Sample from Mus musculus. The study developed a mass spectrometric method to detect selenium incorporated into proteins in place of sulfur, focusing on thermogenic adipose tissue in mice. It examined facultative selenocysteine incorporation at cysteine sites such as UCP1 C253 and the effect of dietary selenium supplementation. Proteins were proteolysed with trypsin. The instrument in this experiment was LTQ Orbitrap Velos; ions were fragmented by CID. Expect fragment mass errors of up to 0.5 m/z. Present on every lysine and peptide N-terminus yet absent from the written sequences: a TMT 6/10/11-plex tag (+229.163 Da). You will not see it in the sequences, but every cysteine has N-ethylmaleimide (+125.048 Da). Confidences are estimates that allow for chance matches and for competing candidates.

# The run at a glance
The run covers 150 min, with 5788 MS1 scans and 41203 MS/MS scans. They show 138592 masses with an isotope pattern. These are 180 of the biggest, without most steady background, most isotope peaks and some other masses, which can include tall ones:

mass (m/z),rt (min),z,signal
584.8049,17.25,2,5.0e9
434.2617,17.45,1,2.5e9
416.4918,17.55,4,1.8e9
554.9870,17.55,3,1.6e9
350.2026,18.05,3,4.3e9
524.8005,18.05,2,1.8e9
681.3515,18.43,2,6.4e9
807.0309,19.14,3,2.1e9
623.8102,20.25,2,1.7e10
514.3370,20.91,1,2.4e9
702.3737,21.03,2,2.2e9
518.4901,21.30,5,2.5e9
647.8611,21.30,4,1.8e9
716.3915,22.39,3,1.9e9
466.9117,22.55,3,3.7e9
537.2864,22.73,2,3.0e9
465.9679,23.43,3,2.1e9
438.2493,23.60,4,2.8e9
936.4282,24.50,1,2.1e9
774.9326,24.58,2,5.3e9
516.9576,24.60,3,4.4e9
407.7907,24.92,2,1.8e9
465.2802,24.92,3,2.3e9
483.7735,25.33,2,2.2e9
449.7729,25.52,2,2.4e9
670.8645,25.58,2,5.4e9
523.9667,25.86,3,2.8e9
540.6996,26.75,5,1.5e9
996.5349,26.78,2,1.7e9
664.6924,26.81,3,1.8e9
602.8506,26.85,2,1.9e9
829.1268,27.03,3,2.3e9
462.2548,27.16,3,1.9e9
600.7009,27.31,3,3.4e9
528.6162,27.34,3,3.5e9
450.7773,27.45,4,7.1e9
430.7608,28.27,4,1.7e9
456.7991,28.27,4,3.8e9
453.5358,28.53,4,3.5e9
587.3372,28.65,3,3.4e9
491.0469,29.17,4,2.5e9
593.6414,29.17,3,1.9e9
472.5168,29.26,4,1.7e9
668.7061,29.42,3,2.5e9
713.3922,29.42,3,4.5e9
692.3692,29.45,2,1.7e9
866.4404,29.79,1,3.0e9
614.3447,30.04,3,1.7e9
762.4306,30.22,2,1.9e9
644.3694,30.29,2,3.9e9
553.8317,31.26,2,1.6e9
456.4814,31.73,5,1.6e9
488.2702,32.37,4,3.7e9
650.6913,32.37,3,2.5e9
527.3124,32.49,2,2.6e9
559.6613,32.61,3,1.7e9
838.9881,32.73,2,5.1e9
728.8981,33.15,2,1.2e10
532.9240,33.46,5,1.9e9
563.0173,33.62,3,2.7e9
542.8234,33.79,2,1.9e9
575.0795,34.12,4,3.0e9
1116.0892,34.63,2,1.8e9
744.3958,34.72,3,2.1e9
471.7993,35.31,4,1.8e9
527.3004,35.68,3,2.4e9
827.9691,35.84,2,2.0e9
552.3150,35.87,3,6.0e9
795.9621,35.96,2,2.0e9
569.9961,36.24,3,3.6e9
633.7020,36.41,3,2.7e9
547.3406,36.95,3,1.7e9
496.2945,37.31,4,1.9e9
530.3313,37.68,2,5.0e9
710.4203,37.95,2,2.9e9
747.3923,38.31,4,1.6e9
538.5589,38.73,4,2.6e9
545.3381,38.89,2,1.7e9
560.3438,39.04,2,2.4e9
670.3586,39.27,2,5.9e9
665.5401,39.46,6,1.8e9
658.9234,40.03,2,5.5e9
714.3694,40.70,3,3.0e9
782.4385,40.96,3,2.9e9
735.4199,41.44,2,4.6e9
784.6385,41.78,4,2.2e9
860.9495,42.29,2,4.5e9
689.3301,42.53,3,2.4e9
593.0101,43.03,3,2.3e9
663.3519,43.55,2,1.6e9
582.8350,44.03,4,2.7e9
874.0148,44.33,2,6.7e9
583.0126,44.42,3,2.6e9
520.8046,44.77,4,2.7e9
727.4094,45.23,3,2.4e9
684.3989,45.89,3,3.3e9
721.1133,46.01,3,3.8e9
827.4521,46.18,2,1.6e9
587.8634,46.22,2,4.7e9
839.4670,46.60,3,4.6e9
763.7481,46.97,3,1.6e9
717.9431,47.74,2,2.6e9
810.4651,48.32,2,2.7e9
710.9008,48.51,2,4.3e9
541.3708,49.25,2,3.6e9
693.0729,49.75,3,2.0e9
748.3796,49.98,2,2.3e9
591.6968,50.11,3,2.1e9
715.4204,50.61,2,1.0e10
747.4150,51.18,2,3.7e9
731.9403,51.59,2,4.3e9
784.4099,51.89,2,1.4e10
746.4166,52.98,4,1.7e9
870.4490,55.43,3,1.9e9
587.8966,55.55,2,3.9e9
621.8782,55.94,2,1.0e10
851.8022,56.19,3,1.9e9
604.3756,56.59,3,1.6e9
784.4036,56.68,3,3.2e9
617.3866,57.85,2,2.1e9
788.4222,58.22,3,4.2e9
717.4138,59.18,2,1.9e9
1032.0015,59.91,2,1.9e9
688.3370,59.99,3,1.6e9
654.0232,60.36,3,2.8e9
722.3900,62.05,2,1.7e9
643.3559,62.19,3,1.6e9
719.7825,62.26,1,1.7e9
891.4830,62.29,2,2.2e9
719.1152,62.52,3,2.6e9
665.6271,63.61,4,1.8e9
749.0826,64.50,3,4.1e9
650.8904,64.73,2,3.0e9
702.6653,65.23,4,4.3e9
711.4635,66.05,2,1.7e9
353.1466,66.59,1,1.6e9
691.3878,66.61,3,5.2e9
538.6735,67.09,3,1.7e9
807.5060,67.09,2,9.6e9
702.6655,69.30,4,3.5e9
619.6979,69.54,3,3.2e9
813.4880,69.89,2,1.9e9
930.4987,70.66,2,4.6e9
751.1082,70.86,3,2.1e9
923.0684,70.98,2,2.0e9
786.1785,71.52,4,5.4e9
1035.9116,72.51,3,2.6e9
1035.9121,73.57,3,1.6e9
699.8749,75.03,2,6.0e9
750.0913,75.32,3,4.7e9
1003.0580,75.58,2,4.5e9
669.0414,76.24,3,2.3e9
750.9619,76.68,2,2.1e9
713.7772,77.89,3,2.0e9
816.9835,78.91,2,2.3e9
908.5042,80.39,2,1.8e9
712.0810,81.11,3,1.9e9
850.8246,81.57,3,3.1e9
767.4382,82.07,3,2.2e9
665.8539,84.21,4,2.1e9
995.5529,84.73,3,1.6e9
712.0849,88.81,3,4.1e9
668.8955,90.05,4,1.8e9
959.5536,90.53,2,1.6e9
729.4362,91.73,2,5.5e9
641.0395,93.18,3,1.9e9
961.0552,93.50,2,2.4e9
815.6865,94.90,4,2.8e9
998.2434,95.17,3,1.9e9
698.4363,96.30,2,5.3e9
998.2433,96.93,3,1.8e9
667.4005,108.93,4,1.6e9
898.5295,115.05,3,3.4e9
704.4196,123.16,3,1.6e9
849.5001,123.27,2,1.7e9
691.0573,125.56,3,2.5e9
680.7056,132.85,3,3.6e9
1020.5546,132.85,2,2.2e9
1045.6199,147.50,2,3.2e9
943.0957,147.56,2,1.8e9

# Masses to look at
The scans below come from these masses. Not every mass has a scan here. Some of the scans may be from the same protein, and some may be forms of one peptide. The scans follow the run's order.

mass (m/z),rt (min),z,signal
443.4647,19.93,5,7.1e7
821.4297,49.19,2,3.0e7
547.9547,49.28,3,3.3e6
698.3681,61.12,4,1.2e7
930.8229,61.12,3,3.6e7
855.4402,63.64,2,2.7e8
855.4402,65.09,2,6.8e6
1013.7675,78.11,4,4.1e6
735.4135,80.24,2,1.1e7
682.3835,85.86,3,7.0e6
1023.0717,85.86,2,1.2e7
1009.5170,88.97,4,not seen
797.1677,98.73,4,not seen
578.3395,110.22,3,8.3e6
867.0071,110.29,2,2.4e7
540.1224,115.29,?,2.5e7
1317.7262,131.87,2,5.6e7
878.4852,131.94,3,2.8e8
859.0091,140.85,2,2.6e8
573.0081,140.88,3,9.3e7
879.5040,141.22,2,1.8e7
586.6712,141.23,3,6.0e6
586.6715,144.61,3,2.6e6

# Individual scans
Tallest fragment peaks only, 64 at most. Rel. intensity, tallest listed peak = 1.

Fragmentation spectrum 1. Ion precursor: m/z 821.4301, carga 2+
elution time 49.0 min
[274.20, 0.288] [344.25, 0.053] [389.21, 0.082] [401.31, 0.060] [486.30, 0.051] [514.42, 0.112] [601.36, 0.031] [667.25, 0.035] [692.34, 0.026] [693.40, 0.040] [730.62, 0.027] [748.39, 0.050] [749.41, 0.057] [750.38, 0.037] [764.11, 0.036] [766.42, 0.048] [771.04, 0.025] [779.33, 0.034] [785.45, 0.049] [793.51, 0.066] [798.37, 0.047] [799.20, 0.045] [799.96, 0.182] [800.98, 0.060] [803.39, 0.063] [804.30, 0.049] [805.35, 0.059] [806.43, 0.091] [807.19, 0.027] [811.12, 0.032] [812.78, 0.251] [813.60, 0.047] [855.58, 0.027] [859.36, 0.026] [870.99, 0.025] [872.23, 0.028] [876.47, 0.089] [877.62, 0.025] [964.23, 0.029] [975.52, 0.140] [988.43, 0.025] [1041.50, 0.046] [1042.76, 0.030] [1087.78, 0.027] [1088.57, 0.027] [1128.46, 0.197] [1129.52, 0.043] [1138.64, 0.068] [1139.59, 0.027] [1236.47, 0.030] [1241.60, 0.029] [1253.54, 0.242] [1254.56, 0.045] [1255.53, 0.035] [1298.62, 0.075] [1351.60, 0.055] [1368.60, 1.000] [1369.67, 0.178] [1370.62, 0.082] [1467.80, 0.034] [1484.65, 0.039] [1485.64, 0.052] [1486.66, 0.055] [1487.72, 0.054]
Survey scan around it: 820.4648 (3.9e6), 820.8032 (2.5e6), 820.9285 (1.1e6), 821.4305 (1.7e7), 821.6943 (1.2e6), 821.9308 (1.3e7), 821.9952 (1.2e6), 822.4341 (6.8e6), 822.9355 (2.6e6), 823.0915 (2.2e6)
Leading candidate: NGISFQVYDDVR
Reliability: confident
Assignments: b10 1368.60, y2 274.20, b9 1253.54, y9 1128.46, b10 iso1 1369.67, b7 975.52, b3 514.42, b6 876.47, y3 389.21, y11 1298.62, b8 1138.64, b2 401.31, y6-NH3 749.41, b10-NH3 1351.60, b1 344.25, y6 766.42, y8 1041.50, b9 iso1 1254.56, y9 iso1 1129.52, y5 667.25, b11 1467.80, b4 601.36, y10 1241.60, b8 iso1 1139.59, b6-NH3 859.36, b6 iso1 877.62

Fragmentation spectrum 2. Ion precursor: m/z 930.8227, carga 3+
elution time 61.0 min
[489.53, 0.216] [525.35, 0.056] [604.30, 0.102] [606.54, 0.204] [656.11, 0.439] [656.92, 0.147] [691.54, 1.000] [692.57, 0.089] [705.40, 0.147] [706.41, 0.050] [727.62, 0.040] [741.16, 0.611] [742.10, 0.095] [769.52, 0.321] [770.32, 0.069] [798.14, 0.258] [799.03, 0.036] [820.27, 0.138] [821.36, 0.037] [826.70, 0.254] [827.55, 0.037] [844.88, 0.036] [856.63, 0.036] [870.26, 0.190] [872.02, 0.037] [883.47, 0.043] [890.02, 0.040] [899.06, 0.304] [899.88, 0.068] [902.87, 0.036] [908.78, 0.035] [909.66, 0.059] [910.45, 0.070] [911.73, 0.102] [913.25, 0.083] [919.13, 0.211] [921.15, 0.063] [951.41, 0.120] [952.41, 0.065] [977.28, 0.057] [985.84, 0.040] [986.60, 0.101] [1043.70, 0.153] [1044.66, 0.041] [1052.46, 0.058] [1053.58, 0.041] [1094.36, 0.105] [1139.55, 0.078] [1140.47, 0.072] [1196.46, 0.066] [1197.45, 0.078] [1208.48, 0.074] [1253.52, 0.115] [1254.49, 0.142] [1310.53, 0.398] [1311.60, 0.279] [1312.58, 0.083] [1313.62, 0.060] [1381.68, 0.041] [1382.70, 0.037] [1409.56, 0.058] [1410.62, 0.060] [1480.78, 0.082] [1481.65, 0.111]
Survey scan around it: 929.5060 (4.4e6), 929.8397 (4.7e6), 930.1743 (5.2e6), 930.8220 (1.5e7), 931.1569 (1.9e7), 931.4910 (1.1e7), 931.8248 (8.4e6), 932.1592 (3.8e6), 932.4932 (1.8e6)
Leading candidate: KGAFDAYVAVGGGSTMDTCK
Reliability: confident
Assignments: b9²⁺ 691.54, b10²⁺ or y12²⁺ 741.16, y10²⁺ or b8²⁺ 656.11, y10 1310.53, b11²⁺ 769.52, y10 iso1 1311.60, b12²⁺ 798.14, b13²⁺ 826.70, b5²⁺ 489.53, b7²⁺ 606.54, b14²⁺ 870.26, b17²⁺ 1043.70, y3 or y11²⁺ 705.40, y4 820.27, y5 951.41, y9 1253.52, b18²⁺ 1094.36, b15-H2O²⁺ 911.73, y2 604.30, b10 1480.78, y7 1139.55, y8 1196.46, y5 iso1 952.41, y11 iso1 1410.62, y11 1409.56, y6 1052.46, b9 1381.68, y6 iso1 1053.58, y4 iso1 821.36, b9 iso1 1382.70, y14²⁺ 872.02

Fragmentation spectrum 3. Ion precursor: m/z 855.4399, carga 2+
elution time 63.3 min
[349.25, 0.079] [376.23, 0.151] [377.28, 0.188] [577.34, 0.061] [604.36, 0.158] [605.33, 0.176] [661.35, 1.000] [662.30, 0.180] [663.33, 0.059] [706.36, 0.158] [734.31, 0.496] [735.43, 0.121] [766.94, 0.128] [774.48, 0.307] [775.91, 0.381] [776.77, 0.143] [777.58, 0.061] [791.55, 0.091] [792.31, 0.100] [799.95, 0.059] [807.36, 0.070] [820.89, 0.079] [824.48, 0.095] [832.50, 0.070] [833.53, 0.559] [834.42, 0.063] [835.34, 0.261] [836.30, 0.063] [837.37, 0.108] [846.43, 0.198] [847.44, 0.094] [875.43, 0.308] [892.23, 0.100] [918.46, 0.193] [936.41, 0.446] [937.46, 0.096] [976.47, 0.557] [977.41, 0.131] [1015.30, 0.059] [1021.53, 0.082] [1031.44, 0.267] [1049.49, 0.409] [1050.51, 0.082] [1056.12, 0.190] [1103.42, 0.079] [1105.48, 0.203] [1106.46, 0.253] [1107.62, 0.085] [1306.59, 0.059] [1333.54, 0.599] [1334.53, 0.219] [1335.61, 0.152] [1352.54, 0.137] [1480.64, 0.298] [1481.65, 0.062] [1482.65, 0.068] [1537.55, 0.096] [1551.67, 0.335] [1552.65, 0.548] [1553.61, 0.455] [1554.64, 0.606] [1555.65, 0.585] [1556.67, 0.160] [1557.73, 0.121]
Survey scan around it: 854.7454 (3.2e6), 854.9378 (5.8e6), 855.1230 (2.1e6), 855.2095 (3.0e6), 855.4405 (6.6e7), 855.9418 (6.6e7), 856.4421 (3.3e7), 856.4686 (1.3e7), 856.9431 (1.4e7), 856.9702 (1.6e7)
Leading candidate: FCETTIGCK
Reliability: confident
Assignments: y3 661.35, y8 1333.54, y6 976.47, b3 734.31, b5 936.41, b6 1049.49, y5 875.43, y4 774.48, b6-H2O 1031.44, b4 835.34, b7 1106.46, y7 1105.48, p-H2O²⁺ 846.43, b5-H2O 918.46, b1 377.28, y3 iso1 662.30, b2 605.33, a3 706.36, y2 604.36, y1 376.23, y6 iso1 977.41, b3 iso1 735.43, b5 iso1 937.46, b7 iso1 1107.62, a6 1021.53, b6 iso1 1050.51, a1 349.25, a4 807.36, b4 iso1 836.30, a2 577.34, a8 1306.59

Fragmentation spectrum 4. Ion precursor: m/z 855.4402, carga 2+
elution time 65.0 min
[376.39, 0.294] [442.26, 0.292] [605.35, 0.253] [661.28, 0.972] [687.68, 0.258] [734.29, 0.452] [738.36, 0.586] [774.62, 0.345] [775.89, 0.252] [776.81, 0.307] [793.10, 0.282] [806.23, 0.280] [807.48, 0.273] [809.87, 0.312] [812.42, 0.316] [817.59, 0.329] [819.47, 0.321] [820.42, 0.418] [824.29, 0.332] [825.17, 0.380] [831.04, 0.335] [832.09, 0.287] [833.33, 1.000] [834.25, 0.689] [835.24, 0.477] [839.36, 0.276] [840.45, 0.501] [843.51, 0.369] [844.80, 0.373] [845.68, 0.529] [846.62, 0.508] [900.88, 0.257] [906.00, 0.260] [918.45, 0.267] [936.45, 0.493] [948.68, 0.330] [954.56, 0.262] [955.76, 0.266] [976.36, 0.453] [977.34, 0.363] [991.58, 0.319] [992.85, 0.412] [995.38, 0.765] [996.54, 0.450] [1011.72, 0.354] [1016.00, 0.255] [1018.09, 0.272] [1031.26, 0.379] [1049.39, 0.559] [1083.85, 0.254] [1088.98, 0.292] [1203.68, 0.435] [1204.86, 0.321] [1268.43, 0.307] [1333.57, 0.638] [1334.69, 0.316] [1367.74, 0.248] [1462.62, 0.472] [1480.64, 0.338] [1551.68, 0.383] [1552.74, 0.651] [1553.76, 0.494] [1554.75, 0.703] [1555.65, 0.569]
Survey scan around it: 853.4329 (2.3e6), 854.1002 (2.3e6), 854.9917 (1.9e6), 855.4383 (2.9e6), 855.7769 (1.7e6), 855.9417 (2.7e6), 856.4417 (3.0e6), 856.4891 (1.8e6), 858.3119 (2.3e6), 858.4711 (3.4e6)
Same precursor as scan 3, but 2 min later. Shared peaks include scan 3's b3, b5, b6, y1, y3, y4, y6 and y8.
Leading candidate: FCETTIGCK
Reliability: confident
Assignments: y3 661.28, y8 1333.57, b6 1049.39, b5 936.45, y6 976.36, b3 734.29, y4 774.62, y8 iso1 1334.69, y1 376.39, b5-H2O 918.45, b2 605.35

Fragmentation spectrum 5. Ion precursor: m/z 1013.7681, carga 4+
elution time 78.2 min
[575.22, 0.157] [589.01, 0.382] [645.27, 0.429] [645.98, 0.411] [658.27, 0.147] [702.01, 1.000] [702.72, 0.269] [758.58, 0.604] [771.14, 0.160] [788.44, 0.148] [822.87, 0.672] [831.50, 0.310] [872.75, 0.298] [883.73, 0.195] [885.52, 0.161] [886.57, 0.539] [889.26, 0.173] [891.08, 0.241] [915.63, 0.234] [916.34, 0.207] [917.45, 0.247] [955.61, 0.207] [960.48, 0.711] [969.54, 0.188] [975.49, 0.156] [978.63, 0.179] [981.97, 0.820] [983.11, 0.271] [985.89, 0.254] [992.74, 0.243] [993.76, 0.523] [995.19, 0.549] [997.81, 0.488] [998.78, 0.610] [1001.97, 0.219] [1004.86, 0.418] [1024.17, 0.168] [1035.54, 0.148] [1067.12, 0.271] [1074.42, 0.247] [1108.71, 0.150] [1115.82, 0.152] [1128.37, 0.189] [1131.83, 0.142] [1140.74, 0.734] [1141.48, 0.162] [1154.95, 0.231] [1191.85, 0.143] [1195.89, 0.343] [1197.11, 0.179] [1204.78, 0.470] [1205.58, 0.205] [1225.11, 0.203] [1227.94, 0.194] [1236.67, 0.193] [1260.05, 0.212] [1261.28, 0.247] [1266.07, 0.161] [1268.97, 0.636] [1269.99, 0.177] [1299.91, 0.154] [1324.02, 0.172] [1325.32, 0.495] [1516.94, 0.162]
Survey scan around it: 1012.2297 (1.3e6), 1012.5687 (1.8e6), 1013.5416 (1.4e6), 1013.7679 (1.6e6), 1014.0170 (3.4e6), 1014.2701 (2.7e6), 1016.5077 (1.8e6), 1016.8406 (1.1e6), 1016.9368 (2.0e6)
Leading candidate: KLEMSELLLQQFSSQSSAAGGNEQLQHAM[+15.9949]EER via the M+1 peak
Reliability: probable
Assignments: b8²⁺ 702.01, y21²⁺ 1140.74, b4 or b12²⁺ 960.48, b10²⁺ 822.87, y23²⁺ or b19²⁺ 1268.97, b9²⁺ 758.58, b11²⁺ 886.57, y24²⁺ 1325.32, y22²⁺ 1204.78, b7²⁺ 645.27, b6²⁺ 589.01, y16²⁺ 872.75, y20²⁺ 1067.12, b16²⁺ 1154.95, y7 916.34, y6 788.44

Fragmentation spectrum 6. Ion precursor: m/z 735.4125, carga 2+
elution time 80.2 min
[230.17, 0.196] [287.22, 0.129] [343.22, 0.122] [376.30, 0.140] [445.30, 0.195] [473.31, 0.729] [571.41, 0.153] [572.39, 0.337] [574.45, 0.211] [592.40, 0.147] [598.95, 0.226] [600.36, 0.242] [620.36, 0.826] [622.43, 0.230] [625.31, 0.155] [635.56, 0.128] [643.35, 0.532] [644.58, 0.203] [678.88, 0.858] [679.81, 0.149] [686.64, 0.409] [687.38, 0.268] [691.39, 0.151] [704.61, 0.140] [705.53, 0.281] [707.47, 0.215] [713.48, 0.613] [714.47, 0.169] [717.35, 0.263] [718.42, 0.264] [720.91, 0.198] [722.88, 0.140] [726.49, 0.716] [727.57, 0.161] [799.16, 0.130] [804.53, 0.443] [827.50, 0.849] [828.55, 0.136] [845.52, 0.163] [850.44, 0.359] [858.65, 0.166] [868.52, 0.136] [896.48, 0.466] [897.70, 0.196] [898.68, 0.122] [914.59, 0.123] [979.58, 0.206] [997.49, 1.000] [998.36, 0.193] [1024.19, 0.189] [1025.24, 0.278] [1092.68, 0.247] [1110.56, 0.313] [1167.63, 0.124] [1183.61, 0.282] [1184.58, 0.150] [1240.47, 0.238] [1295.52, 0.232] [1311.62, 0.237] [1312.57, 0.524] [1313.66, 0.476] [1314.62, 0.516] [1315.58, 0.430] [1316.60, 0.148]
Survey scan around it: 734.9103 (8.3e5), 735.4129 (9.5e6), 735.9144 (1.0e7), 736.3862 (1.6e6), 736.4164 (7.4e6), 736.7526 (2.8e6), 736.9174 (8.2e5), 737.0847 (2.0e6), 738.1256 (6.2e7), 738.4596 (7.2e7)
Leading candidate: GWFLYTLGQR
Reliability: confident
Assignments: y8 997.49, b3 620.36, y4 or b2 473.31, p-H2O²⁺ 726.49, b5 896.48, y7 850.44, b7 1110.56, y9 1183.61, b7-H2O 1092.68, y5 574.45, b6-H2O or y8-H2O 979.58, a2 445.30, y8 iso1 998.36, y9 iso1 1184.58, a3 or y9²⁺ 592.40, a5 868.52, b1 287.22, b8 1167.63, y3-NH3 343.22

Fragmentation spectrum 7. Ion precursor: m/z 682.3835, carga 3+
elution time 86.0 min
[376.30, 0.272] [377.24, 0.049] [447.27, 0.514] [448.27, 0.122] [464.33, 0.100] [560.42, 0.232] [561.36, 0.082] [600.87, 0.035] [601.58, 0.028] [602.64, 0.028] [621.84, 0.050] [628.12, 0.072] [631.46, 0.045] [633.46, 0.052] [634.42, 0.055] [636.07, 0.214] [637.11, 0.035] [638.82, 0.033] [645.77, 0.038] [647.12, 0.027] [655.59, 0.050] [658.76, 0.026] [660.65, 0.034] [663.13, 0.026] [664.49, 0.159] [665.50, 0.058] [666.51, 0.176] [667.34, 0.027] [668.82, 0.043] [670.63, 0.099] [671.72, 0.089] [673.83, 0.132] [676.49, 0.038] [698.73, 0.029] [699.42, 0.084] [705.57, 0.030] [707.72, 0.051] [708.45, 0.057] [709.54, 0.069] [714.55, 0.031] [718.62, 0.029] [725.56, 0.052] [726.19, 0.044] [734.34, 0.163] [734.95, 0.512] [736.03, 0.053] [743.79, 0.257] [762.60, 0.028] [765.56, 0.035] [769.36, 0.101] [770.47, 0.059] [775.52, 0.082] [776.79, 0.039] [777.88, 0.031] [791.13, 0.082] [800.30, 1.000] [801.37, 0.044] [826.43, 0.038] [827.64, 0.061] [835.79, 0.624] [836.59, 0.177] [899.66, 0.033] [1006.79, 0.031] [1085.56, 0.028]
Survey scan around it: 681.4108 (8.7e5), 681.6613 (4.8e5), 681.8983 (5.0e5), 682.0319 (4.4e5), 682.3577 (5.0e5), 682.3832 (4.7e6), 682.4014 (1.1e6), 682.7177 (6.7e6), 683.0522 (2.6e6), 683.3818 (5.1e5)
Leading candidate: VCIVGSGNWGSAIAK
Reliability: confident
Assignments: b13²⁺ 800.30, b14²⁺ 835.79, y2 447.27, y1 376.30, b12²⁺ 743.79, y3 560.42, b9²⁺ 636.07, b12-H2O²⁺ 734.34, b10²⁺ 664.49, y2 iso1 448.27, b4 769.36, b13-H2O²⁺ 791.13, y3 iso1 561.36, y6 775.52, b4 iso1 770.47, y1 iso1 377.24, y4 631.46, y11²⁺ 638.82, y5 718.62

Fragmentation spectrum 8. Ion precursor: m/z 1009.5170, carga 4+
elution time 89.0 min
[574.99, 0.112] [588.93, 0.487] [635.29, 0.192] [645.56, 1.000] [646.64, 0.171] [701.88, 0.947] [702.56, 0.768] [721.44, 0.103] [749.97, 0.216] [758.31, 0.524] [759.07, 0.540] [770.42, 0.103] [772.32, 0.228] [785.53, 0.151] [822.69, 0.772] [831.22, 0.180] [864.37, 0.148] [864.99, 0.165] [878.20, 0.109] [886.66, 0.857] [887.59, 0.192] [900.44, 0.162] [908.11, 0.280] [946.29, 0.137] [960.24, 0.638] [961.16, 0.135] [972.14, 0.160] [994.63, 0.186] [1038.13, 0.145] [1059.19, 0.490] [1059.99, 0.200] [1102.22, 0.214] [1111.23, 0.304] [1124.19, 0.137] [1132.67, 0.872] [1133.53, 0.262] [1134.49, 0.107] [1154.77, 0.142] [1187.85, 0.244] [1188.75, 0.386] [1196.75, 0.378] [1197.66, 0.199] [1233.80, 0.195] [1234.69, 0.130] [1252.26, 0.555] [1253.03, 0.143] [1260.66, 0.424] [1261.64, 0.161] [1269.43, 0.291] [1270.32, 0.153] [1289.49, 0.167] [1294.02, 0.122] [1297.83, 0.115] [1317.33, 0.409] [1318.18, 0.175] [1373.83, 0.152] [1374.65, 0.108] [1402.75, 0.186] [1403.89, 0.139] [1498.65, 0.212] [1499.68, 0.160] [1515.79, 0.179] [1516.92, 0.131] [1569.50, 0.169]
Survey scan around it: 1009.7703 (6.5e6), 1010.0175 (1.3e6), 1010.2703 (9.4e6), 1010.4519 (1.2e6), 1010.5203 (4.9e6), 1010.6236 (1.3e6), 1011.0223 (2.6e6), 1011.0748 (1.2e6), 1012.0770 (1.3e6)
Leading candidate: KLEMSELLLQQFSSQSSAAGGNEQLQHAMEER
Reliability: confident
Assignments: b7²⁺ 645.56, b8²⁺ 701.88, y21²⁺ 1132.67, b11²⁺ 886.66, b10²⁺ 822.69, b12²⁺ 960.24, b9²⁺ 758.31, y20²⁺ 1059.19, b6²⁺ 588.93, y23²⁺ 1260.66, y24²⁺ 1317.33, y22²⁺ 1196.75, b15²⁺ 1111.23, b19²⁺ 1269.43, y17²⁺ 908.11, y6 772.32, y13 1498.65, b18²⁺ 1233.80, y5 635.29, b8 1402.75, b9 1515.79, y14 1569.50, y7 900.44, y18²⁺ 972.14, y13 iso1 1499.68, y25²⁺ 1373.83, y14²⁺ 785.53, y16²⁺ 864.37, b16²⁺ 1154.77, b8 iso1 1403.89, b9 iso1 1516.92, b20²⁺ 1297.83, y12²⁺ 721.44

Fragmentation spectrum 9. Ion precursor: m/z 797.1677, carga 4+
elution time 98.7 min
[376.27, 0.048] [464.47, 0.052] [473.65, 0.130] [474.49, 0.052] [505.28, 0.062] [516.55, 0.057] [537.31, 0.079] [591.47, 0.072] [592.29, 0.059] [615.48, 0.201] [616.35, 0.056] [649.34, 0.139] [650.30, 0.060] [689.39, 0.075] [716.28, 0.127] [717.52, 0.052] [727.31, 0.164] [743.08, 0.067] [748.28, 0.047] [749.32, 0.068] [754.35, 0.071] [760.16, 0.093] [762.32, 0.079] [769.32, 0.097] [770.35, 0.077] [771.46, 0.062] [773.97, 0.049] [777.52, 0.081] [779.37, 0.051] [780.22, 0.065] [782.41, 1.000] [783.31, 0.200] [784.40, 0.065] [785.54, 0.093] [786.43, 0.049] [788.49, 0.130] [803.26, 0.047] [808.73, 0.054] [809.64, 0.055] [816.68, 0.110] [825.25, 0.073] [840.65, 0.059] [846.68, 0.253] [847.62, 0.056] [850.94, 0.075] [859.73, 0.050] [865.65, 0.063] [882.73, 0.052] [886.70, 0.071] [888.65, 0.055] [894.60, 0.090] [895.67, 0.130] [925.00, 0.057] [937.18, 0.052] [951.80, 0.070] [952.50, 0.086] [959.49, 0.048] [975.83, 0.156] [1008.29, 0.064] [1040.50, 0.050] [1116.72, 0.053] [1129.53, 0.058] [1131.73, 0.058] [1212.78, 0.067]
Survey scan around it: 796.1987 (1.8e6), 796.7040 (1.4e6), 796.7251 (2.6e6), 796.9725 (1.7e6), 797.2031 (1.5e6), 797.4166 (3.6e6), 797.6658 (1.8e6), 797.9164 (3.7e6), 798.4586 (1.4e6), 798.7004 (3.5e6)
Leading candidate: FKPDPSVPSAFSALNEDYIGSGWSR
Reliability: confident
Assignments: b7²⁺ 615.48, y6 649.34, b4²⁺ 473.65, b13²⁺ 895.67, b11²⁺ 816.68, y14-NH3²⁺ or y14-H2O²⁺ 769.32, b14²⁺ 952.50, y7 762.32, y4 505.28, y6 iso1 650.30, y9 1040.50

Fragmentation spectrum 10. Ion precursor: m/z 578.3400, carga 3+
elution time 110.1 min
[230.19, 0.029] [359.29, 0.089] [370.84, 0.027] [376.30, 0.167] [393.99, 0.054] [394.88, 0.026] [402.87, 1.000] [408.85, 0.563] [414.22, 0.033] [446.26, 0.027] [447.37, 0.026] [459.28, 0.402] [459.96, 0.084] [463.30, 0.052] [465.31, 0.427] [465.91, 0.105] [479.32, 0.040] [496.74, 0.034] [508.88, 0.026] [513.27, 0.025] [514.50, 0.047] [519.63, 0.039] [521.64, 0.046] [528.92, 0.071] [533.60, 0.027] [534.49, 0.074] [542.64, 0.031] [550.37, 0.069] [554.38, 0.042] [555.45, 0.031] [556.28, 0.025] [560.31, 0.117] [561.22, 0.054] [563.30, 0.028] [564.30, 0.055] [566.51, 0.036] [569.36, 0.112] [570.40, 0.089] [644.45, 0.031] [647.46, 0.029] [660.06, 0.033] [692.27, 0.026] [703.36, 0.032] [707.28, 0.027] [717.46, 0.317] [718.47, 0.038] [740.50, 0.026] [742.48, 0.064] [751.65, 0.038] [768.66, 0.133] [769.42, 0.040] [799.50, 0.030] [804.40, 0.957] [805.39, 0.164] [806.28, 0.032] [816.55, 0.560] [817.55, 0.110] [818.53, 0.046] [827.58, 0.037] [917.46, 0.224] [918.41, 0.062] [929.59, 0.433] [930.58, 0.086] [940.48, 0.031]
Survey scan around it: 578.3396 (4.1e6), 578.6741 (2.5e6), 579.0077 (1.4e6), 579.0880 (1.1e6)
Leading candidate: LLNFVLPNM[+15.9949]TLGR
Reliability: confident
Assignments: y7²⁺ 402.87, y7 804.40, b5²⁺ 408.85, b5 816.55, b6 929.59, b6²⁺ 465.31, y8²⁺ 459.28, b4 717.46, y8 917.46, y7 iso1 805.39, b5 iso1 817.55, b4²⁺ 359.29, b6 iso1 930.58, y8 iso1 918.41, b4 iso1 718.47, b5-NH3 799.50, y6 707.28, y4 446.26, y9²⁺ 508.88

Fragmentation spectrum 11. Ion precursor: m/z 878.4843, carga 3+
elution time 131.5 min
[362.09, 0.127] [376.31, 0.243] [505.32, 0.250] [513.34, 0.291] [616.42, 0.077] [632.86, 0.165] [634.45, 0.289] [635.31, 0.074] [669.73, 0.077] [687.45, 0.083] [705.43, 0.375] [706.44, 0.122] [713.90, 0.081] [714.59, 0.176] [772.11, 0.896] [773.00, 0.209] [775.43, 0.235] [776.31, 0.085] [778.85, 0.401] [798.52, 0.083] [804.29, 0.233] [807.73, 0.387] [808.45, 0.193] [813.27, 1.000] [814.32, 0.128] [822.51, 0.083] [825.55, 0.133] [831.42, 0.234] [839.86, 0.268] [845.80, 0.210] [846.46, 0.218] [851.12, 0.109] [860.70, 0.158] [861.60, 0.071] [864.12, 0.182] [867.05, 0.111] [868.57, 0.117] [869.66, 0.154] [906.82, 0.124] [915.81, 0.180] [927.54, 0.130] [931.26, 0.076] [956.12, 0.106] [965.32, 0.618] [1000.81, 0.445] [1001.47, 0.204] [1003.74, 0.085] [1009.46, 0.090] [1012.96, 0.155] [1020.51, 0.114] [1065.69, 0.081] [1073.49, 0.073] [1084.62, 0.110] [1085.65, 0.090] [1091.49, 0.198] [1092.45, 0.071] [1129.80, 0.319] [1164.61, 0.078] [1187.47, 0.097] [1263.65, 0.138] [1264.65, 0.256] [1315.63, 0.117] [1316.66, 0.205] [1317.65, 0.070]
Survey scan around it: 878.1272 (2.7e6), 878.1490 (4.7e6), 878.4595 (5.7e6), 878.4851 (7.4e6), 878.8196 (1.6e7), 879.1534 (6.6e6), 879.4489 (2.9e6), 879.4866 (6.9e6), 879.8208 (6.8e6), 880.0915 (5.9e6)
Leading candidate: LGIPMSVLM[+15.9949]GANIASEVAEEK
Reliability: possible
Runners-up: LGIPM[+15.9949]SVLMGANIASEVAEEK (possible)
Same sequence; the site is what is uncertain.
Assignments for the first candidate: b13²⁺ 772.11, b17²⁺ 965.32, b18²⁺ 1000.81, b14²⁺ 807.73, y4 705.43, b20²⁺ 1129.80, b3 513.34, y3 634.45, y2 505.32, y1 376.31, y8 1091.49, b16²⁺ 915.81, b7 927.54, y4 iso1 706.44, y7 1020.51, b15²⁺ 851.12, b17-H2O²⁺ 956.12, b14-H2O²⁺ 798.52, y3-H2O 616.42, y3 iso1 635.31, y8-H2O 1073.49, y8 iso1 1092.45

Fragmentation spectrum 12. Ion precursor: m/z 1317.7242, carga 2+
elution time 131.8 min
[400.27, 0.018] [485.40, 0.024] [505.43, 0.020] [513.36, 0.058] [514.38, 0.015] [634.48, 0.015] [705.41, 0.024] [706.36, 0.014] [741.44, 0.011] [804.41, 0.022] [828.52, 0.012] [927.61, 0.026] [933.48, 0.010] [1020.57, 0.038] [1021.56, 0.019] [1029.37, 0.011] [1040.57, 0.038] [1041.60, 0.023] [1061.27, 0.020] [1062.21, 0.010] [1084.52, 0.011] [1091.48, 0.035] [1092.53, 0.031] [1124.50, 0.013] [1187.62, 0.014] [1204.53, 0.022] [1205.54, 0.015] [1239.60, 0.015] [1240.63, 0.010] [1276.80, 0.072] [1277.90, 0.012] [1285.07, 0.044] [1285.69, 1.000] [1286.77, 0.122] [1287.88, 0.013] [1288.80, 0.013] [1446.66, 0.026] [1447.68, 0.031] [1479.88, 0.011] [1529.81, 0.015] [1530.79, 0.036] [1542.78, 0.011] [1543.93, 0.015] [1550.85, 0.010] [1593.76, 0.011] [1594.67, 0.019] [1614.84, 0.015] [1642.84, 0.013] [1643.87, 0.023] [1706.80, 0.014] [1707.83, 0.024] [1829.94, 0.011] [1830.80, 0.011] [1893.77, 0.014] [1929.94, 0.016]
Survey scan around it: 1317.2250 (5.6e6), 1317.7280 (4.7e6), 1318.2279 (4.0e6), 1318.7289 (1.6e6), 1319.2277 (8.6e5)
Leading candidate: LGIPMSVLM[+15.9949]GANIASEVAEEK via the M+1 peak
Reliability: likely
Runners-up: LGIPMSVLM[+15.9949]GAN[+0.9840]IASEVAEEK (unlikely)
The extra dalton could be deamidation or an isotope peak.
Assignments for the first candidate: b3 513.36, b8 1040.57, y7 1020.57, y8 1091.48, b7 927.61, y12 1446.66, a3 485.40, y4 705.41, b8 iso1 1041.60, y5 804.41, y9 1204.53, y18²⁺ 1061.27, y7 iso1 1021.56, b3 iso1 514.38, y9 iso1 1205.54, y4 iso1 706.36

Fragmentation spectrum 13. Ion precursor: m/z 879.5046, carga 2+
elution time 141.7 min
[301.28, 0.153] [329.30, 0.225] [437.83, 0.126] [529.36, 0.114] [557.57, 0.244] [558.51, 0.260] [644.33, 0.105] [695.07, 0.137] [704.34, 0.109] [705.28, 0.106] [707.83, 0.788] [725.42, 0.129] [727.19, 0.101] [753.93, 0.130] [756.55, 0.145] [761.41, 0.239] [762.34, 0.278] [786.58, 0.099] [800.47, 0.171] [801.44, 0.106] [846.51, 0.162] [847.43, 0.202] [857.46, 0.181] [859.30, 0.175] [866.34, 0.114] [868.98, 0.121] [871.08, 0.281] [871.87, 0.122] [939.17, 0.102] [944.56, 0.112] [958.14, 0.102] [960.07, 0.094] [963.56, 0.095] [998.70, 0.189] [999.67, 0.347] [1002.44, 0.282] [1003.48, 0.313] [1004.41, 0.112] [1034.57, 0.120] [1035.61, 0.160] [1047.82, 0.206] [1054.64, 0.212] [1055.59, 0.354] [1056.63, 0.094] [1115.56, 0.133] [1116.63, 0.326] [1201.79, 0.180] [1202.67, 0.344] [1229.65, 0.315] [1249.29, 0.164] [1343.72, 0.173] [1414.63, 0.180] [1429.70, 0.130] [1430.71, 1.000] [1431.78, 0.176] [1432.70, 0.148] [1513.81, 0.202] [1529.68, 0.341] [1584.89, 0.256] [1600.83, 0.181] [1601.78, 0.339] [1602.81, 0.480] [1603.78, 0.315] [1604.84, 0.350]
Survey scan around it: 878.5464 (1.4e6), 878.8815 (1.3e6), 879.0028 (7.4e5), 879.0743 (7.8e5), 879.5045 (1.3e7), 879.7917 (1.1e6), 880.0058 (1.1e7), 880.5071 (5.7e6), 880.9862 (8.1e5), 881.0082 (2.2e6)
Leading candidate: VCFGIQLLNAVAR
Reliability: probable
Assignments: b6 1002.44, b4 761.41, b1 329.30, y10 1054.64, y11 1201.79, a5 846.51, a1 301.28, y7 756.55, b7 1115.56, y12 1429.70, a2 529.36, b3 704.34

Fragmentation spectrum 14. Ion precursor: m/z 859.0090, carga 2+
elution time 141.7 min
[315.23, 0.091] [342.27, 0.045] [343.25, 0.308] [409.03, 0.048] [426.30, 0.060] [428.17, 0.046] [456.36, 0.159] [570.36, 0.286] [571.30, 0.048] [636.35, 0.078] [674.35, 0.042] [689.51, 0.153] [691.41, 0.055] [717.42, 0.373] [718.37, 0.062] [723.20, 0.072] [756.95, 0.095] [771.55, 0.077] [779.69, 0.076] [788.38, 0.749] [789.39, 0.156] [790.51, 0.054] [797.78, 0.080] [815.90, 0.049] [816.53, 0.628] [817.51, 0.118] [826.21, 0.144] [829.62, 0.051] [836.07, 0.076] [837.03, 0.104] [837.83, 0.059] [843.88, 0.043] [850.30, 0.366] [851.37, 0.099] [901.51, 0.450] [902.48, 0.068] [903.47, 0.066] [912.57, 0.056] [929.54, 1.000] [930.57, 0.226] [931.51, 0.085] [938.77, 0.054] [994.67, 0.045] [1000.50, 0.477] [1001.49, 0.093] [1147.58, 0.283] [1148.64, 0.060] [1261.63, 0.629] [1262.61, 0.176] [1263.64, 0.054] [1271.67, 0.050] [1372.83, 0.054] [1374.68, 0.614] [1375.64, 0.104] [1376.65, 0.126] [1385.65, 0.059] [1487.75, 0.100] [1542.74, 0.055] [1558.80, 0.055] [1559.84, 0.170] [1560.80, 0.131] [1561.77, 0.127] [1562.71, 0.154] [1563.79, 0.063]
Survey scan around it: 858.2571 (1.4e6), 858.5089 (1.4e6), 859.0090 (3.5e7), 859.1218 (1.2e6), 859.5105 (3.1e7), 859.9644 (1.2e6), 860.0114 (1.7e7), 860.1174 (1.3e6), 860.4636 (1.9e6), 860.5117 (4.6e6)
Compared with scan 10, this peptide measures about 15.99 Da lighter. Recurring here: that scan's b4, b5 and b6. Moved by the same mass: scan 10's y6 to 691.41, y7 to 788.38, y8 to 901.51.
Leading candidate: LLNFVLPNMTLGR
Reliability: confident
Assignments: b6 929.54, y7 788.38, y11 1261.63, b5 816.53, y12 1374.68, y9 1000.50, y8 901.51, b4 717.42, p-H2O²⁺ 850.30, b1 343.25, b3 570.36, y10 1147.58, b6 iso1 930.57, y11 iso1 1262.61, b2 456.36, y7 iso1 789.39, a4 689.51, b5 iso1 817.51, y12 iso1 1375.64, y9 iso1 1001.49, a1 315.23, y8 iso1 902.48, b4 iso1 718.37, y10 iso1 1148.64, b6-NH3 912.57, b12 1542.74, y6 691.41, b10 1372.83, b9 1271.67, b3 iso1 571.30, y6-NH3 674.35

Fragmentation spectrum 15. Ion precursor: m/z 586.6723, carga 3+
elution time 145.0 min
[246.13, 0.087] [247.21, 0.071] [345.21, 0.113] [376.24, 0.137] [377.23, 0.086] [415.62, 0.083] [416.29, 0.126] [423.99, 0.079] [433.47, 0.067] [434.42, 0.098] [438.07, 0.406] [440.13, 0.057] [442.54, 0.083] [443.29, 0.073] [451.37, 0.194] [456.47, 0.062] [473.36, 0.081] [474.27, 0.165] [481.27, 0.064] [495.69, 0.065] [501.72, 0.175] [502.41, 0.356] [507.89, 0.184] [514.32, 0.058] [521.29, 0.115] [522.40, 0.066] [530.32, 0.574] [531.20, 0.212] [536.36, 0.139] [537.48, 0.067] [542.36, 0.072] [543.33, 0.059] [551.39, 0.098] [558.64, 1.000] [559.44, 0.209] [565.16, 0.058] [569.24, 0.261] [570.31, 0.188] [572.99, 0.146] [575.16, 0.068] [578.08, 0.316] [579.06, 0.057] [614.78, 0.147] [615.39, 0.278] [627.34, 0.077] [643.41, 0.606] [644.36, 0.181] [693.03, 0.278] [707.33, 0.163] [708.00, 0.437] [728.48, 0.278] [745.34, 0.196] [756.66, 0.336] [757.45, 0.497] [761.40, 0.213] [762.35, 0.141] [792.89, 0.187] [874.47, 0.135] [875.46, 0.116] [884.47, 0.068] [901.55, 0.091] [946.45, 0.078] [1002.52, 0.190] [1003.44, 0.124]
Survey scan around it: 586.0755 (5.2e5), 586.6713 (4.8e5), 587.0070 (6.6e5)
Leading candidate: VCFGIQLLNAVAR
Reliability: confident
Assignments: b7²⁺ 558.64, y6 643.41, y5 530.32, y7 or b11²⁺ 756.66, b4 761.40, y5 iso1 531.20, b6 1002.52, y6 iso1 644.36, b6²⁺ 501.72, b10²⁺ 707.33, b8²⁺ 614.78, b5 874.47, y4 416.29, b6 iso1 1003.44, y3 345.21, y2 246.13, y8 884.47

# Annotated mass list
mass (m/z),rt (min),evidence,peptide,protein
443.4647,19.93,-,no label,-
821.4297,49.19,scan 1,NGISFQVYDDVR,Adhfe1
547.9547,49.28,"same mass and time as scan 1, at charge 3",NGISFQVYDDVR,Adhfe1
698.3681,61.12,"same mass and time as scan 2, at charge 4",KGAFDAYVAVGGGSTMDTCK,Adhfe1
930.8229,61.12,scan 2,KGAFDAYVAVGGGSTMDTCK,Adhfe1
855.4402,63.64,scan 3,FCETTIGCK,Gpd1
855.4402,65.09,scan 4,FCETTIGCK,Gpd1
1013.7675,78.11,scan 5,KLEMSELLLQQFSSQSSAAGGNEQLQHAM[+15.9949]EER via the M+1 peak,Golga2
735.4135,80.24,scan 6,GWFLYTLGQR,Trmu
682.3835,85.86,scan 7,VCIVGSGNWGSAIAK,Gpd1
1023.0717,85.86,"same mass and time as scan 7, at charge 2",VCIVGSGNWGSAIAK,Gpd1
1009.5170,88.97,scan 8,KLEMSELLLQQFSSQSSAAGGNEQLQHAMEER,Golga2
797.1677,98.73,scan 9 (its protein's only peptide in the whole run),FKPDPSVPSAFSALNEDYIGSGWSR,Exog (rests on one peptide)
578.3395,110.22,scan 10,LLNFVLPNM[+15.9949]TLGR,Mgll
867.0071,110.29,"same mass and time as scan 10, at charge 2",LLNFVLPNM[+15.9949]TLGR,Mgll
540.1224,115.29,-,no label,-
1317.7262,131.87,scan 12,LGIPMSVLM[+15.9949]GANIASEVAEEK via the M+1 peak (uncertain),Gpd1
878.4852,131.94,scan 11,LGIPMSVLM[+15.9949]GANIASEVAEEK (site uncertain),Gpd1
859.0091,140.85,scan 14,LLNFVLPNMTLGR,Mgll
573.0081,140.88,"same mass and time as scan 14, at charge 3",LLNFVLPNMTLGR,Mgll
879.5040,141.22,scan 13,VCFGIQLLNAVAR,Mgll
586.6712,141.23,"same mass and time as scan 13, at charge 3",VCFGIQLLNAVAR,Mgll
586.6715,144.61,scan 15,VCFGIQLLNAVAR,Mgll

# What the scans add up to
- Scans 1 and 2: 2 peptides of Hydroxyacid-oxoacid transhydrogenase, mitochondrial (Adhfe1, Q8R0N6). These scans cover residues 98-109 and 126-145 of its 465 residues.
- Scans 3, 4, 7, 11 and 12: 3 peptides of Glycerol-3-phosphate dehydrogenase [NAD(+)], cytoplasmic (Gpd1, P13707). These scans cover residues 6-20 and 140-169 of its 349 residues.
- Scans 10, 13, 14 and 15: 2 peptides of Monoglyceride lipase (Mgll, O35678). These scans cover residues 166-178 and 207-219 of its 303 residues.